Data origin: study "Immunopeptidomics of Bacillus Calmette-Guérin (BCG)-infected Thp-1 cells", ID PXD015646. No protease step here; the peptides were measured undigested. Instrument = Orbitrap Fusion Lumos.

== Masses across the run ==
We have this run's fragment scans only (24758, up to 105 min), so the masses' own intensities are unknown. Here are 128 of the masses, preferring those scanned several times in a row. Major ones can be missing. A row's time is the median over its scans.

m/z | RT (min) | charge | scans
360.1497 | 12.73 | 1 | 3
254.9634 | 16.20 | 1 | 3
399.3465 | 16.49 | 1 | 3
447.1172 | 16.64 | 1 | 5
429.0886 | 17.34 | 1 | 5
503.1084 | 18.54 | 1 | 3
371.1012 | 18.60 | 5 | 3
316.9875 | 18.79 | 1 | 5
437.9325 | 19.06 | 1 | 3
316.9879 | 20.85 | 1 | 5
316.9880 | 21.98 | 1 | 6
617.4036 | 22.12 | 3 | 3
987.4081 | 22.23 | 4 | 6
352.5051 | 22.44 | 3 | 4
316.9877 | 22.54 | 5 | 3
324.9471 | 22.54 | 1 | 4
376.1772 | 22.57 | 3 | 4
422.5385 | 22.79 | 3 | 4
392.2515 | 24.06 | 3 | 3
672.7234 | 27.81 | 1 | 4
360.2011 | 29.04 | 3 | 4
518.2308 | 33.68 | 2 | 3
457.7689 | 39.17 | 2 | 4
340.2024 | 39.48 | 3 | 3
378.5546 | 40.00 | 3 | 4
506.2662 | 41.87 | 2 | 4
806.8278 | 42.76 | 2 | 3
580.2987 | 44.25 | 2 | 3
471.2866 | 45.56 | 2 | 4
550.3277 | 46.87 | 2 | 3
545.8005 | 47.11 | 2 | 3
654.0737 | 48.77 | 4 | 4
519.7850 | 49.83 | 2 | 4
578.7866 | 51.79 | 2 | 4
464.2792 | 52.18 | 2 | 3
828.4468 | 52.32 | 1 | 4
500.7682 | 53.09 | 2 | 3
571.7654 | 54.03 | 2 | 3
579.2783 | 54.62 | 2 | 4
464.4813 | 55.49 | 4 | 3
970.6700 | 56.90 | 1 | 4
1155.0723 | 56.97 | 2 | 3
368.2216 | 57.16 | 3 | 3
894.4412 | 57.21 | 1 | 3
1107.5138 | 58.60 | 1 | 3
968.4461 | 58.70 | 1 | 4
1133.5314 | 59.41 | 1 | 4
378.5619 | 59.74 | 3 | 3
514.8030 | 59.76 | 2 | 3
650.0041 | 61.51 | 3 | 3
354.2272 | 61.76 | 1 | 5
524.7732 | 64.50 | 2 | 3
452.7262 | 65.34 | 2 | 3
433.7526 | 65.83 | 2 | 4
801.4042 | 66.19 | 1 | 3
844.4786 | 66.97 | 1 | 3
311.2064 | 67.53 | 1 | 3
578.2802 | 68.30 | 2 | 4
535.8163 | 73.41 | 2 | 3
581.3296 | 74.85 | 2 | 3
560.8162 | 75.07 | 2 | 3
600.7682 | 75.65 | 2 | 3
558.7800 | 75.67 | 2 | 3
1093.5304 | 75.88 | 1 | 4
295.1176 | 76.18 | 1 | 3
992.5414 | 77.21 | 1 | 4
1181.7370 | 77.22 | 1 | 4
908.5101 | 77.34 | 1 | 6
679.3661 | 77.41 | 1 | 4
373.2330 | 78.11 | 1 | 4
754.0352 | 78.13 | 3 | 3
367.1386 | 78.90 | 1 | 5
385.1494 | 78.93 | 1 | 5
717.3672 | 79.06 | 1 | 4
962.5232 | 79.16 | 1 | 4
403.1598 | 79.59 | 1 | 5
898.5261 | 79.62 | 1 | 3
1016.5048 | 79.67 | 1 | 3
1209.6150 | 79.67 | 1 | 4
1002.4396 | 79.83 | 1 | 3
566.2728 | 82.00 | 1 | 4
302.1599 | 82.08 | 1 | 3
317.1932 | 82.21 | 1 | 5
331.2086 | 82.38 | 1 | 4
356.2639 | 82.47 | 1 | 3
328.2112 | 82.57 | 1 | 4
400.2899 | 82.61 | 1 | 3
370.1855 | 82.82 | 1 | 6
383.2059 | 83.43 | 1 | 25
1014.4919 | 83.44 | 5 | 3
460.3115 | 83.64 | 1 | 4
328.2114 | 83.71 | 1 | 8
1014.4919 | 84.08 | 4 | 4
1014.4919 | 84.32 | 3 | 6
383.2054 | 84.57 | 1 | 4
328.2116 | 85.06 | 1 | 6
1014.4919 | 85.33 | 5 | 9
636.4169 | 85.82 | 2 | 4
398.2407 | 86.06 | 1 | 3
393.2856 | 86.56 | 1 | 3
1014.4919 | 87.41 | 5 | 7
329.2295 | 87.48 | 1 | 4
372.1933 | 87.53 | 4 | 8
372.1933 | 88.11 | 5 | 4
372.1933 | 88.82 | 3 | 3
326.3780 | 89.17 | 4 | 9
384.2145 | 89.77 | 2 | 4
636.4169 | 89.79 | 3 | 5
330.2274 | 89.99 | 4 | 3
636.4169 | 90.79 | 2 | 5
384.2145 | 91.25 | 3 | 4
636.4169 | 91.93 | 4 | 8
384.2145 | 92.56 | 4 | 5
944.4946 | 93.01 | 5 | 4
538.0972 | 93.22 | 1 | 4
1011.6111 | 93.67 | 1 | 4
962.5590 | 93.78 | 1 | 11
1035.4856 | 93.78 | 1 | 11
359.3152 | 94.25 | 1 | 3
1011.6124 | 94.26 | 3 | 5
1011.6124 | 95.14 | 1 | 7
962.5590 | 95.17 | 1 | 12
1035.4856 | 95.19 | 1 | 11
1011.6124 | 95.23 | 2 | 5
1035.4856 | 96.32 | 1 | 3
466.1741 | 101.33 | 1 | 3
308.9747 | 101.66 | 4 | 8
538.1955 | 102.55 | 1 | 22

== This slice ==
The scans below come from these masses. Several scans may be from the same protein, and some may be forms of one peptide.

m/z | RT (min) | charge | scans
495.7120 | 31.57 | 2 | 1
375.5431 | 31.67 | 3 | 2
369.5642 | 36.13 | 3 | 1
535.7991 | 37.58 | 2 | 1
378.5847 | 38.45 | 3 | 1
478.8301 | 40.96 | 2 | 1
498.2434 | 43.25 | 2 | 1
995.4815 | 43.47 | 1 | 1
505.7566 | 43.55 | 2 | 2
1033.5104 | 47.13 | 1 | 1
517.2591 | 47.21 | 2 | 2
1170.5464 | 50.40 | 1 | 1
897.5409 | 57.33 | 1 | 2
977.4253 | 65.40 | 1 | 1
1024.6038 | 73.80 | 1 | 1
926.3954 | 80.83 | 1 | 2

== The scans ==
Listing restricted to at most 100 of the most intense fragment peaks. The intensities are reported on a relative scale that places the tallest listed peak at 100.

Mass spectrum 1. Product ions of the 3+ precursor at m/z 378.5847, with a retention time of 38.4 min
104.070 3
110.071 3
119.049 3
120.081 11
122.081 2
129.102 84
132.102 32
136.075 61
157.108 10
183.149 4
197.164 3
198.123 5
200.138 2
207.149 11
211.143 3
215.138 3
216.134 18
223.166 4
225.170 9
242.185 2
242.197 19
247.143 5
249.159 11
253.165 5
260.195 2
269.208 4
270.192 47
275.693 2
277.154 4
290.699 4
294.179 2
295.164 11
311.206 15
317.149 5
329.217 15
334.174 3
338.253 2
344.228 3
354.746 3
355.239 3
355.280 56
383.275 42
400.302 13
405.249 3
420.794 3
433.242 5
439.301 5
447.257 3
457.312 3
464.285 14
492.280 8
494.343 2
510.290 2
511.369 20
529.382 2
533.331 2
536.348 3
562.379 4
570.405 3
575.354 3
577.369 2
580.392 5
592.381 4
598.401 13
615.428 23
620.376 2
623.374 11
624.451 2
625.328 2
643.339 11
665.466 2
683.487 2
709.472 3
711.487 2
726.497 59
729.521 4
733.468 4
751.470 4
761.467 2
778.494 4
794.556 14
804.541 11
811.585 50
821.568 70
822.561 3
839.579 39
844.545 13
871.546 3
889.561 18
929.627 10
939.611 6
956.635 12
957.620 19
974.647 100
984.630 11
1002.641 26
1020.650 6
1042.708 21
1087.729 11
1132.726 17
Match: RLLKSKLYL
Reliability: almost certain, 99%
Identified fragments: 132.102 y1 | 136.075 immonium Y | 198.123 internal KS-H2O | 216.134 internal KS | 242.185 internal LK | 242.197 a2 | 253.165 b2-NH3 | 270.192 b2 | 277.154 y2-H2O | 290.699 b5-H2O^2 | 295.164 y2 | 311.206 internal LKS-H2O | 329.217 internal LKS | 344.228 internal KSK | 354.746 b6-H2O^2 | 355.239 b6-NH3^2 | 355.280 a3 | 383.275 b3 | 405.249 internal KLY | 457.312 internal LKSK | 492.280 internal SKLY | 494.343 b4-NH3 | 511.369 b4 | 536.348 y4 | 570.405 a5 | 580.392 b5-H2O | 598.401 b5 | 623.374 y5 | 709.472 b6-NH3 | 726.497 b6 | 751.470 y6 | 811.585 a7 | 821.568 b7-H2O | 822.561 b7-NH3 | 839.579 b7 | 974.647 a8 | 984.630 b8-H2O | 1002.641 b8

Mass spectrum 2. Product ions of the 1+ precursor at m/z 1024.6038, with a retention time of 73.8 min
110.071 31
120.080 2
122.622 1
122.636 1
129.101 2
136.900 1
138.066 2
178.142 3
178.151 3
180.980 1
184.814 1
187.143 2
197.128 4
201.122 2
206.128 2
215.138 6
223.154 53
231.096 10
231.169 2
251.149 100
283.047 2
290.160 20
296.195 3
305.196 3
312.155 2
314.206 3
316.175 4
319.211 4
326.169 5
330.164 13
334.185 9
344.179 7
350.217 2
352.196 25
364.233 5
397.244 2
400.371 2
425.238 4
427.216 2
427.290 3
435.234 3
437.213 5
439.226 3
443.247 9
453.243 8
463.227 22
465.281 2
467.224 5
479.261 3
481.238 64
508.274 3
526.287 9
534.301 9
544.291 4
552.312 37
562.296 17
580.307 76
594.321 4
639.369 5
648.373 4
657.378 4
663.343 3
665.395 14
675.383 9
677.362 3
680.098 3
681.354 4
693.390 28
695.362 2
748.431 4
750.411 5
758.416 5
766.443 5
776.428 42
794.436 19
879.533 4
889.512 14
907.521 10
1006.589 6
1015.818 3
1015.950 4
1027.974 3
Match: HLTEVLTLV
Reliability: almost certain, 99%
Identified fragments: 110.071 immonium H | 187.143 internal LT-CO | 197.128 internal LT-H2O | 215.138 internal LT | 223.154 a2 | 231.096 internal TE | 231.169 y2 | 251.149 b2 | 312.155 internal TEV-H2O | 314.206 y3-H2O | 326.169 internal LTE-H2O | 330.164 internal TEV | 344.179 internal LTE | 352.196 b3 | 427.290 y4-H2O | 443.247 internal LTEV | 453.243 a4 | 463.227 b4-H2O | 481.238 b4 | 552.312 a5 | 562.296 b5-H2O | 580.307 b5 | 665.395 a6 | 675.383 b6-H2O | 693.390 b6 | 766.443 a7 | 776.428 b7-H2O | 794.436 b7 | 889.512 b8-H2O | 907.521 b8 | 1006.589 prec-H2O

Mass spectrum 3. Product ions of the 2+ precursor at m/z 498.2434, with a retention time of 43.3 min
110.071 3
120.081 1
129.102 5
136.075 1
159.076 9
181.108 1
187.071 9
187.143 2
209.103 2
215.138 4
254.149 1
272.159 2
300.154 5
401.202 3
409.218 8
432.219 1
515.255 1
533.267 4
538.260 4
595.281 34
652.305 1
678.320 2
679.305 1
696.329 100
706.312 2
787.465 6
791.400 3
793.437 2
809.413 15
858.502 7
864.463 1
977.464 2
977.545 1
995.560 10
Match: DAITGEARY
Reliability: almost certain, 99%
Identified fragments: 136.075 immonium Y | 159.076 a2 | 187.071 b2 | 187.143 internal IT-CO | 215.138 internal IT | 272.159 a3 | 300.154 b3 | 401.202 b4 | 409.218 y3 | 432.219 y8-NH3^2 | 538.260 y4 | 595.281 y5 | 678.320 y6-H2O | 679.305 y6-NH3 | 696.329 y6 | 791.400 y7-H2O | 809.413 y7

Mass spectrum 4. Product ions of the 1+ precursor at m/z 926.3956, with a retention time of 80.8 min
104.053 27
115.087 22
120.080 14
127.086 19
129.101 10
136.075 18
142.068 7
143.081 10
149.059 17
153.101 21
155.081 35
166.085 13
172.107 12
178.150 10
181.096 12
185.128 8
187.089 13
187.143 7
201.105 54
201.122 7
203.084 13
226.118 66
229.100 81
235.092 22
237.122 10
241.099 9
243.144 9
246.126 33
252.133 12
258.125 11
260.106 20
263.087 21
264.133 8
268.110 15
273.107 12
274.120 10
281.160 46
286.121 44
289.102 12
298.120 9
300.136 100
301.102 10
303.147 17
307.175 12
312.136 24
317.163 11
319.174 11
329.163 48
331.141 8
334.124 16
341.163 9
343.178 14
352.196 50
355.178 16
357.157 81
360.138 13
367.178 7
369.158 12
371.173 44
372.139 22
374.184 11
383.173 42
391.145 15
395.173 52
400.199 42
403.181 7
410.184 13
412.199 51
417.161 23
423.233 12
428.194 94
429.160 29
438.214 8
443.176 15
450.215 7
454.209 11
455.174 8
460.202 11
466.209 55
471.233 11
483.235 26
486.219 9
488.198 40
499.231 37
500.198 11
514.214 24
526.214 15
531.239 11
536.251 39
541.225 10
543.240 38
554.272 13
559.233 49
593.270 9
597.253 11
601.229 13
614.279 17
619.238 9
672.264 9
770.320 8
Match: MMAGPMAAF
Reliability: highly likely, 90%
Identified fragments: 104.053 immonium M | 120.080 immonium F | 166.085 y1 | 235.092 a2 | 237.122 y2 | 263.087 b2 | 334.124 b3 | 391.145 b4 | 460.202 a5 | 488.198 b5 | 536.251 y5 | 593.270 y6 | 601.229 b6-H2O | 619.238 b6 | 672.264 b7-H2O

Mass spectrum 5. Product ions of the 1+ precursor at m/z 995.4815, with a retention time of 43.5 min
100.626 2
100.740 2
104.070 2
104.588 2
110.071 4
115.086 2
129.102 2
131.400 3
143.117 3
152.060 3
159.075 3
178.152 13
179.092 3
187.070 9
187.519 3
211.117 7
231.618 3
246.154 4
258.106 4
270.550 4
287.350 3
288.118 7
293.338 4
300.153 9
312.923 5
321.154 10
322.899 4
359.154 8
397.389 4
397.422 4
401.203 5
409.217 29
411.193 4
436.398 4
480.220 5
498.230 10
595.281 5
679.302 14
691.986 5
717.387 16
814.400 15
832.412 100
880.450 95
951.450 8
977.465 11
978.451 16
The same neutral mass as scan 3, at another charge and at about the same time. The peaks in common include that scan's b2, b3, b4, y3 and y5.
Match: DAITGEARY
Reliability: almost certain, 98%
Identified fragments: 159.075 a2 | 187.070 b2 | 258.106 internal GEA | 288.118 internal TGE | 300.153 b3 | 359.154 internal TGEA | 401.203 b4 | 409.217 y3 | 595.281 y5 | 679.302 y6-NH3 | 814.400 b8 | 880.450 y8 | 977.465 prec-H2O | 978.451 prec-NH3

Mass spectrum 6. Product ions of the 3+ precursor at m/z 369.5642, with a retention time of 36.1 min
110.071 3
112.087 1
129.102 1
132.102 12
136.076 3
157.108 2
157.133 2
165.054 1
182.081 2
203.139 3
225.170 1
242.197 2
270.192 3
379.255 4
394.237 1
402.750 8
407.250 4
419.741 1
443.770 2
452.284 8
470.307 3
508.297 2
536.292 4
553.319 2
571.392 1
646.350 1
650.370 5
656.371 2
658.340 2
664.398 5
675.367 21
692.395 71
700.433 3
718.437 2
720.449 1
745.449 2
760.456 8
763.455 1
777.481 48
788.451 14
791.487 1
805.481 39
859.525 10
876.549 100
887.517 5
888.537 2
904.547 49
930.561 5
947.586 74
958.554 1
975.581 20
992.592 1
Match: RLHERLVAI
Reliability: almost certain, 99%
Identified fragments: 110.071 immonium H | 112.087 immonium R-NH3 | 132.102 y1 | 203.139 y2 | 242.197 a2 | 270.192 b2 | 379.255 a3 | 394.237 b6-H2O^2 | 407.250 b3 | 443.770 b7-H2O^2 | 508.297 a4 | 536.292 b4 | 571.392 y5 | 664.398 a5 | 675.367 b5-NH3 | 692.395 b5 | 700.433 y6 | 777.481 a6 | 788.451 b6-NH3 | 805.481 b6 | 876.549 a7 | 887.517 b7-NH3 | 904.547 b7 | 947.586 a8 | 958.554 b8-NH3 | 975.581 b8

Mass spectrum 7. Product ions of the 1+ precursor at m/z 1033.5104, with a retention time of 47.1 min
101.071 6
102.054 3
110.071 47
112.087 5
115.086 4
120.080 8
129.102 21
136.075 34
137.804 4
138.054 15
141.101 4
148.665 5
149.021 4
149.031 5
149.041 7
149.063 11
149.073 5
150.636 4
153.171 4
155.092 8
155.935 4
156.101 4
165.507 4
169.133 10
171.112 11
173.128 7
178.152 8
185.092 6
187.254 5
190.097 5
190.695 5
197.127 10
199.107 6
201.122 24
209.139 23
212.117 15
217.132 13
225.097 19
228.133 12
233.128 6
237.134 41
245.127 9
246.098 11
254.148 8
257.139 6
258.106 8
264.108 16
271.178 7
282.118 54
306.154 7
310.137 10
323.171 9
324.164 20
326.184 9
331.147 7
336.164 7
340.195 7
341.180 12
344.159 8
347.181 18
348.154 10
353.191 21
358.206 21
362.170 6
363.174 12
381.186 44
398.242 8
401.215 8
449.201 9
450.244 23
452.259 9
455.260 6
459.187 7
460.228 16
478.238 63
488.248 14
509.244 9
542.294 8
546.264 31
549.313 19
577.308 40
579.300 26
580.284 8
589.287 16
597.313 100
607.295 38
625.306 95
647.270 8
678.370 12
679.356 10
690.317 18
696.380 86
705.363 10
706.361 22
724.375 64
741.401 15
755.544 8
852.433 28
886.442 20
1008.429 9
Match: FPVGSHVQY
Reliability: almost certain, 99%
Identified fragments: 101.071 immonium Q | 110.071 immonium H | 120.080 immonium F | 136.075 immonium Y | 217.132 a2 | 245.127 b2 | 254.148 internal PVG | 264.108 internal GSH-H2O | 282.118 internal GSH | 306.154 internal SHV-H2O | 310.137 y2 | 324.164 internal SHV | 341.180 internal PVGS | 381.186 internal VGSH | 401.215 b4 | 478.238 internal PVGSH | 488.248 b5 | 546.264 y4 | 577.308 internal PVGSHV | 597.313 a6 | 607.295 b6-H2O | 625.306 b6 | 690.317 y6 | 696.380 a7 | 706.361 b7-H2O | 724.375 b7 | 852.433 b8 | 886.442 y8

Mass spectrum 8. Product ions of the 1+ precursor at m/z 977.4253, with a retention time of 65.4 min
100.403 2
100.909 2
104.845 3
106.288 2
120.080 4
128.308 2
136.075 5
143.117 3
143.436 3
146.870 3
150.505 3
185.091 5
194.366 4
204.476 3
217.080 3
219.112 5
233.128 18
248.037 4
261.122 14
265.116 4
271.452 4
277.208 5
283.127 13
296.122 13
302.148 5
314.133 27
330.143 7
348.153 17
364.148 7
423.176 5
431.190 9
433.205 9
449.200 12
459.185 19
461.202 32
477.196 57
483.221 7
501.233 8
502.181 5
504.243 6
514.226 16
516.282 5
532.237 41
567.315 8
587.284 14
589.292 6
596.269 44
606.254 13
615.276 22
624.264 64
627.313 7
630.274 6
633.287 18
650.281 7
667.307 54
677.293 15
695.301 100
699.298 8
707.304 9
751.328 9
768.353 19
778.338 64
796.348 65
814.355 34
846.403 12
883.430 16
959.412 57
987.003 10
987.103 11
Match: YPSEFATY
Reliability: almost certain, 99%
Identified fragments: 120.080 immonium F | 136.075 immonium Y | 185.091 internal PS | 217.080 internal SE | 219.112 internal FA | 233.128 a2 | 261.122 b2 | 265.116 y2-H2O | 283.127 y2 | 296.122 internal PSE-H2O | 314.133 internal PSE | 348.153 b3 | 364.148 internal SEF | 449.200 a4 | 459.185 b4-H2O | 461.202 internal PSEF | 477.196 b4 | 483.221 y4-H2O | 501.233 y4 | 532.237 internal PSEFA | 596.269 a5 | 606.254 b5-H2O | 624.264 b5 | 630.274 y5 | 633.287 internal PSEFAT | 667.307 a6 | 677.293 b6-H2O | 695.301 b6 | 699.298 y6-H2O | 768.353 a7 | 778.338 b7-H2O | 796.348 b7 | 814.355 y7 | 959.412 prec-H2O

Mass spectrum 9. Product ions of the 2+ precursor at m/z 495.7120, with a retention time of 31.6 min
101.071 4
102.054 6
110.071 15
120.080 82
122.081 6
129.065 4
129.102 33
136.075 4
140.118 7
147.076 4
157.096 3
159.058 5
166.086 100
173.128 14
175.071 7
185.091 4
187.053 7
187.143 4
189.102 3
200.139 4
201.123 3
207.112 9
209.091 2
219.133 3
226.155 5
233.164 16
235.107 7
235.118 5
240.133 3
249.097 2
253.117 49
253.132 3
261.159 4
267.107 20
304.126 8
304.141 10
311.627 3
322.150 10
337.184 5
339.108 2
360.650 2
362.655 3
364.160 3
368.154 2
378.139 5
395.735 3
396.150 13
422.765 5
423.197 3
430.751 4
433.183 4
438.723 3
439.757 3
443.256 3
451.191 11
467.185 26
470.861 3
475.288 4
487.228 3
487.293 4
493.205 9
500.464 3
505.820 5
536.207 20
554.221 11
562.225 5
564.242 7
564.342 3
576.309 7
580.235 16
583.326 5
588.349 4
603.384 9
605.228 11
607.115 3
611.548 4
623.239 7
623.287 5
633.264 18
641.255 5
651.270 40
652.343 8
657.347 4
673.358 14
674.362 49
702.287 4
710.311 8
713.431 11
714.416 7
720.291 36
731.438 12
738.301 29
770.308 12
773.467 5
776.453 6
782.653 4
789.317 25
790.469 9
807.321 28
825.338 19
Match: SPHEEASSF
Reliability: almost certain, 99%
Identified fragments: 102.054 immonium E | 110.071 immonium H | 120.080 immonium F | 147.076 internal SS-CO | 157.096 a2 | 166.086 y1 | 175.071 internal SS | 185.091 b2 | 235.107 y2-H2O | 235.118 internal PH | 249.097 internal HE-H2O | 253.117 y2 | 267.107 internal HE | 304.141 b3-H2O | 322.150 b3 | 360.650 b7-H2O^2 | 364.160 internal PHE | 378.139 internal HEE-H2O | 396.150 internal HEE | 423.197 a4 | 433.183 b4-H2O | 451.191 b4 | 467.185 internal HEEA | 493.205 internal PHEE | 562.225 b5-H2O | 564.242 internal PHEEA | 580.235 b5 | 633.264 b6-H2O | 651.270 b6 | 710.311 a7 | 720.291 b7-H2O | 738.301 b7 | 807.321 b8-H2O | 825.338 b8

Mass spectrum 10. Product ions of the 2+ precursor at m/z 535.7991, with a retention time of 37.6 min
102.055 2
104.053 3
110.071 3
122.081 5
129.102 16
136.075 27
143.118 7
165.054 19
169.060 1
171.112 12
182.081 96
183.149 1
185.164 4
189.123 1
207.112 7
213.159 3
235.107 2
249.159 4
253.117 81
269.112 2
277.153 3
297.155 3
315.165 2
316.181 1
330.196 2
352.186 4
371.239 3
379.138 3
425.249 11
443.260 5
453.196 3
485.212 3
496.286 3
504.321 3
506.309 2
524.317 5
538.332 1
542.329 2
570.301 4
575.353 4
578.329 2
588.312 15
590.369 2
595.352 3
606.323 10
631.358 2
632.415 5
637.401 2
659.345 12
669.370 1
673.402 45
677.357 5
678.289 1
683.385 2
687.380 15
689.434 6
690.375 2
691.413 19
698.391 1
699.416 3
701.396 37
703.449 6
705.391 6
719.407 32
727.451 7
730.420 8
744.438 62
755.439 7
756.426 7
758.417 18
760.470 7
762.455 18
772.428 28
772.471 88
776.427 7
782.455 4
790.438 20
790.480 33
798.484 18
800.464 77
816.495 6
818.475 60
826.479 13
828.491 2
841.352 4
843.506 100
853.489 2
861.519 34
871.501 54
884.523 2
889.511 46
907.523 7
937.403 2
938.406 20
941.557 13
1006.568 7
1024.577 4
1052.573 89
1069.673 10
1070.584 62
Match: EGKKYIVAY
Reliability: almost certain, 99%
Identified fragments: 102.055 a1 | 136.075 immonium Y | 169.060 b2-H2O | 182.081 y1 | 235.107 y2-H2O | 253.117 y2 | 297.155 b3-H2O | 315.165 b3 | 352.186 y3 | 425.249 b4-H2O | 443.260 b4 | 578.329 a5 | 588.312 b5-H2O | 606.323 b5 | 691.413 a6 | 701.396 b6-H2O | 719.407 b6 | 756.426 y6 | 790.480 a7 | 800.464 b7-H2O | 818.475 b7 | 861.519 a8 | 871.501 b8-H2O | 884.523 y7 | 889.511 b8 | 1070.584 prec

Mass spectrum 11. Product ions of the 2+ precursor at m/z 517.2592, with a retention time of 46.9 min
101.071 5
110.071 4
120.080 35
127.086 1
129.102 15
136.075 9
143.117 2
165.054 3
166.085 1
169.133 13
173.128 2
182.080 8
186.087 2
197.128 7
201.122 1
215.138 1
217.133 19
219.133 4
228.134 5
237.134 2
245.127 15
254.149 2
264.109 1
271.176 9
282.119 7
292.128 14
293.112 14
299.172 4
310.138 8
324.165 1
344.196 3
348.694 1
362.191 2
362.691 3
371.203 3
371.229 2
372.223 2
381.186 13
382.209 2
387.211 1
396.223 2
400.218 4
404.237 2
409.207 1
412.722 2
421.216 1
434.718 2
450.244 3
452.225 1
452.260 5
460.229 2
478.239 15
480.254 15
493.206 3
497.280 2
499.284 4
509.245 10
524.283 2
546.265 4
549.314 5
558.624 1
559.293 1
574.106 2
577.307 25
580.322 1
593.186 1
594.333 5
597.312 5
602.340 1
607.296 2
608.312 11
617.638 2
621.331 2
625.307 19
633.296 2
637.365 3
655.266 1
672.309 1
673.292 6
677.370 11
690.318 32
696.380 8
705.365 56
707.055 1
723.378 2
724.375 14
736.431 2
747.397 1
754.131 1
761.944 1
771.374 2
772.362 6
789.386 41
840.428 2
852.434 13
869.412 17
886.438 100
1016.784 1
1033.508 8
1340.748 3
Same neutral mass as scan 7, at another charge and at about the same time. The peaks in common include that scan's b2, b6, b7, b8, y2, y4, y6 and y8.
Match: FPVGSHVQY
Reliability: almost certain, 99%
Identified fragments: 101.071 immonium Q | 110.071 immonium H | 120.080 immonium F | 136.075 immonium Y | 169.133 internal PV-CO | 182.080 y1 | 197.128 internal PV | 217.133 a2 | 228.134 internal VQ | 237.134 internal HV | 245.127 b2 | 254.149 internal PVG | 264.109 internal GSH-H2O | 282.119 internal GSH | 292.128 y2-H2O | 293.112 y2-NH3 | 310.138 y2 | 324.165 internal SHV | 344.196 b3 | 362.691 b7^2 | 381.186 internal VGSH | 409.207 y3 | 434.718 y8-H2O^2 | 452.225 internal SHVQ | 478.239 internal PVGSH | 546.265 y4 | 577.307 internal PVGSHV | 597.312 a6 | 607.296 b6-H2O | 625.307 b6 | 633.296 y5 | 672.309 y6-H2O | 673.292 y6-NH3 | 690.318 y6 | 696.380 a7 | 724.375 b7 | 771.374 y7-H2O | 772.362 y7-NH3 | 789.386 y7 | 852.434 b8 | 869.412 y8-NH3 | 886.438 y8 | 1033.508 prec

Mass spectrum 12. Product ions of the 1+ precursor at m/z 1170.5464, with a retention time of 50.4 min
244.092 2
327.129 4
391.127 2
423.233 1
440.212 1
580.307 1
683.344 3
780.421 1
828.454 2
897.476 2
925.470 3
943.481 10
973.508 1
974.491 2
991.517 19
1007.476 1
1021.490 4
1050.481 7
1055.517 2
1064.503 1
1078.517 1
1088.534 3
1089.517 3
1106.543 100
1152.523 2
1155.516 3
Match: DQM[Oxidation]ISRIEY
Reliability: highly likely, 90%
Identified fragments: 244.092 b2 | 327.129 b3-CH4SO | 391.127 b3 | 440.212 b4-CH4SO | 580.307 y4 | 683.344 b6-CH4SO | 780.421 y6 | 925.470 b8-CH4SO | 991.517 y8-CH4SO | 1055.517 y8 | 1106.543 prec-CH4SO | 1152.523 prec-H2O

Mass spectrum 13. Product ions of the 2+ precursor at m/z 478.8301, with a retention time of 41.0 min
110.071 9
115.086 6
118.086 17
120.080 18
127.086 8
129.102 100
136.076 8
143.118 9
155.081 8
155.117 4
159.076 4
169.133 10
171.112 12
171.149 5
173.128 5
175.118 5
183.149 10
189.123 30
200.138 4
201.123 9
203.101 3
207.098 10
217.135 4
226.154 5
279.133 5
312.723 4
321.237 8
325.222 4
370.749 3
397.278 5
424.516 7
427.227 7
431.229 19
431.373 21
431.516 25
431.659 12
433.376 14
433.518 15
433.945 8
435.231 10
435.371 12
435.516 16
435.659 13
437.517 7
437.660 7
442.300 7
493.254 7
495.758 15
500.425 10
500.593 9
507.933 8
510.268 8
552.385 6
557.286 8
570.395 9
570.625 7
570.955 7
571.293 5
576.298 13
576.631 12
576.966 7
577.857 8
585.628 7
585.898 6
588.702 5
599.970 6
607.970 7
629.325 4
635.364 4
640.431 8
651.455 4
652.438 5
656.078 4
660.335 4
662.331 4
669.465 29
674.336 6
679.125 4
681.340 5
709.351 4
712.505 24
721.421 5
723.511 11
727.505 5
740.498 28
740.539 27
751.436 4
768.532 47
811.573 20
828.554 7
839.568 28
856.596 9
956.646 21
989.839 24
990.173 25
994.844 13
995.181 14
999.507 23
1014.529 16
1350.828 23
Match: KTLKVVVAV
Reliability: almost certain, 99%
Identified fragments: 118.086 y1 | 171.112 y2-H2O | 189.123 y2 | 325.222 b3-H2O | 552.385 b5-H2O | 570.395 b5 | 651.455 b6-H2O | 652.438 b6-NH3 | 669.465 b6 | 727.505 y7 | 740.539 a7 | 768.532 b7 | 811.573 a8 | 828.554 y8 | 839.568 b8 | 956.646 prec

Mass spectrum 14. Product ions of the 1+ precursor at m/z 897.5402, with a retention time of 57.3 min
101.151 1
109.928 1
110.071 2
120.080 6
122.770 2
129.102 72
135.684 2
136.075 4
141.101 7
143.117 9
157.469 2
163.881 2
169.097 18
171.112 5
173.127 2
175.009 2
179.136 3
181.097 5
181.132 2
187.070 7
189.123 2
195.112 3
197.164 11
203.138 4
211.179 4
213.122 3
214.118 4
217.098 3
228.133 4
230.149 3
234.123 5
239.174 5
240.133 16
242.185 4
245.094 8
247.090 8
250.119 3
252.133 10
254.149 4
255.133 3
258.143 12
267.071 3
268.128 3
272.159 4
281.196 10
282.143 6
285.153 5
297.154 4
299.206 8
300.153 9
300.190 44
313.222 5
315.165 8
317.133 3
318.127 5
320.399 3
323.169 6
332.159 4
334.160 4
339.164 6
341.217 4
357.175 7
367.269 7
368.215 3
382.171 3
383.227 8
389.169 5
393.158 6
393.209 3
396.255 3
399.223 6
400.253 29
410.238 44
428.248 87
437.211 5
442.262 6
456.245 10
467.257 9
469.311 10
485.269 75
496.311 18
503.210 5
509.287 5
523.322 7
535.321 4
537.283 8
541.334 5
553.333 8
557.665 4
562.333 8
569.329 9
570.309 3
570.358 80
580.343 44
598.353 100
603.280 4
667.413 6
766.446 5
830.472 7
Match: GLKEGIPAL
Reliability: highly likely, 90%
Identified fragments: 141.101 internal PA-CO | 143.117 a2 | 169.097 internal PA | 171.112 b2 | 187.070 internal EG | 203.138 y2 | 230.149 internal KE-CO | 240.133 internal KE-H2O | 242.185 internal LK | 258.143 internal KE | 282.143 internal EGI-H2O | 297.154 internal KEG-H2O | 299.206 b3 | 300.153 internal EGI | 300.190 y3 | 315.165 internal KEG | 400.253 a4 | 410.238 b4-H2O | 428.248 b4 | 467.257 b5-H2O | 485.269 b5 | 570.358 a6 | 580.343 b6-H2O | 598.353 b6 | 766.446 b8

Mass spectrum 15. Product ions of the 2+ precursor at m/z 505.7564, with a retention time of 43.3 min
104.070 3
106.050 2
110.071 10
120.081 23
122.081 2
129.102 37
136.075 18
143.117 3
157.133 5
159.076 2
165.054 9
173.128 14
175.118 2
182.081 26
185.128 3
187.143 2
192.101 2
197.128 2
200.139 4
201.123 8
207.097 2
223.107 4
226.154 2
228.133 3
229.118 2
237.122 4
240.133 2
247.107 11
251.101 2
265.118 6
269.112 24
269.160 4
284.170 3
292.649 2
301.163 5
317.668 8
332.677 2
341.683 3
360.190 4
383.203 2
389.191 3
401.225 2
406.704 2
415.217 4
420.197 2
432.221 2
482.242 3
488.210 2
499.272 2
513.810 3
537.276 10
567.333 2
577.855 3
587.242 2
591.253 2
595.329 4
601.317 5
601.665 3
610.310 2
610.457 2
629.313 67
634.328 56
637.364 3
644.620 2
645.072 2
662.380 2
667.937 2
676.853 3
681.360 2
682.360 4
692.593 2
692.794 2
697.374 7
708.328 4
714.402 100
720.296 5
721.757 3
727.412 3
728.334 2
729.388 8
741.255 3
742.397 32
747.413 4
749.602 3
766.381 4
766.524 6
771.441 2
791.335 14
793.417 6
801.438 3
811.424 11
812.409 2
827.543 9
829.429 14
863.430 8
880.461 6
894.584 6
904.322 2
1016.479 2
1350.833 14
Match: FPRNNISY
Reliability: almost certain, 98%
Identified fragments: 120.081 immonium F | 136.075 immonium Y | 182.081 y1 | 251.101 y2-H2O | 269.112 y2 | 401.225 b3 | 406.704 b7-NH3^2 | 415.217 b7^2 | 432.221 y7^2 | 482.242 internal PRNN | 595.329 internal PRNNI | 601.317 a5 | 629.313 b5 | 682.360 internal PRNNIS | 714.402 a6 | 742.397 b6 | 766.381 y6 | 801.438 a7 | 811.424 b7-H2O | 812.409 b7-NH3 | 829.429 b7 | 863.430 y7

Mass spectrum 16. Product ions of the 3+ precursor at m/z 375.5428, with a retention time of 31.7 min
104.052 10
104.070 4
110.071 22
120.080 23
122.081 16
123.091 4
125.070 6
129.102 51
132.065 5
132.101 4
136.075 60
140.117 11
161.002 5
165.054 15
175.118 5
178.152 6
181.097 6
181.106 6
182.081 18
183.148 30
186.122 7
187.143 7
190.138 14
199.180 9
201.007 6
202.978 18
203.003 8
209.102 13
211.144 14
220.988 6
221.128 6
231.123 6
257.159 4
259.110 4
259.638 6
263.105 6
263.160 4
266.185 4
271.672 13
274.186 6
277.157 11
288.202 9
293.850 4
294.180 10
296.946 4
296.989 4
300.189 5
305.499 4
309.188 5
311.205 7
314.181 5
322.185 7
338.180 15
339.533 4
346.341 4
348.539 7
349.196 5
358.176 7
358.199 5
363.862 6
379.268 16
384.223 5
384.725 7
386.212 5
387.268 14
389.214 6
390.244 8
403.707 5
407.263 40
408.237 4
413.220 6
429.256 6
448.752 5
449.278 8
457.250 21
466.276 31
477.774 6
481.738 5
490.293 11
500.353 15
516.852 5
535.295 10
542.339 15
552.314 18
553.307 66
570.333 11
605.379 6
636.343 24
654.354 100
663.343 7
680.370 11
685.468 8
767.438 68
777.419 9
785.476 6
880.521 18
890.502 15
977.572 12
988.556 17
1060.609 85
Match: M[Oxidation]PIITSKRY
Reliability: almost certain, 99%
Identified fragments: 104.052 immonium M | 136.075 immonium Y | 181.097 b2-CH4SO | 182.081 y1 | 277.157 y4^2 | 294.180 y7^3 | 338.180 y2 | 358.176 b3 | 384.223 y6^2 | 407.263 b4-CH4SO | 466.276 y3 | 535.295 y4-H2O | 553.307 y4 | 636.343 y5-H2O | 654.354 y5 | 767.438 y6 | 880.521 y7 | 977.572 y8

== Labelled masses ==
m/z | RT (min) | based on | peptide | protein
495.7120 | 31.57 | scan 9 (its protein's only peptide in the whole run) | SPHEEASSF | TSHZ2 (rests on one peptide)
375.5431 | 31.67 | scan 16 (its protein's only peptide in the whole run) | M[Oxidation]PIITSKRY | TSEN2 (rests on one peptide)
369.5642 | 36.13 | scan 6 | RLHERLVAI | PLEC
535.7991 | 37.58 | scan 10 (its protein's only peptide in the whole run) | EGKKYIVAY | PUS7 (rests on one peptide)
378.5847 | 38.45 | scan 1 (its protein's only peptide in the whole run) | RLLKSKLYL | MGST1 (rests on one peptide)
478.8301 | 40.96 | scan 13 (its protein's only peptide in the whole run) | KTLKVVVAV | C5AR1 (rests on one peptide)
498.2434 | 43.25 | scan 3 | DAITGEARY | PLXNA3 (or a close relative)
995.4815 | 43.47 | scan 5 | DAITGEARY | PLXNA3 (or a close relative)
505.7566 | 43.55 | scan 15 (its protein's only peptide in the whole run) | FPRNNISY | JAGN1 (rests on one peptide)
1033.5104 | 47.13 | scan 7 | FPVGSHVQY | SEZ6L2
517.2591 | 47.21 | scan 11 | FPVGSHVQY | SEZ6L2
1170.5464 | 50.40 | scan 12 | DQM[Oxidation]ISRIEY | CSNK1D (or a close relative)
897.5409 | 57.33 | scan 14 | GLKEGIPAL | -
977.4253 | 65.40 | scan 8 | YPSEFATY | CSNK1D
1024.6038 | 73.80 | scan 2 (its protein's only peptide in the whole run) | HLTEVLTLV | H6PD (rests on one peptide)
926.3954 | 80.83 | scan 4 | MMAGPMAAF | GLYR1

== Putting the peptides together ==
- Scans 8 and 12: 2 peptides of Casein kinase I isoform delta (CSNK1D, P48730, Homo sapiens). These scans cover residues 110-118 and 244-251 of its 415 residues. 1 of the peptides could also come from a close relative.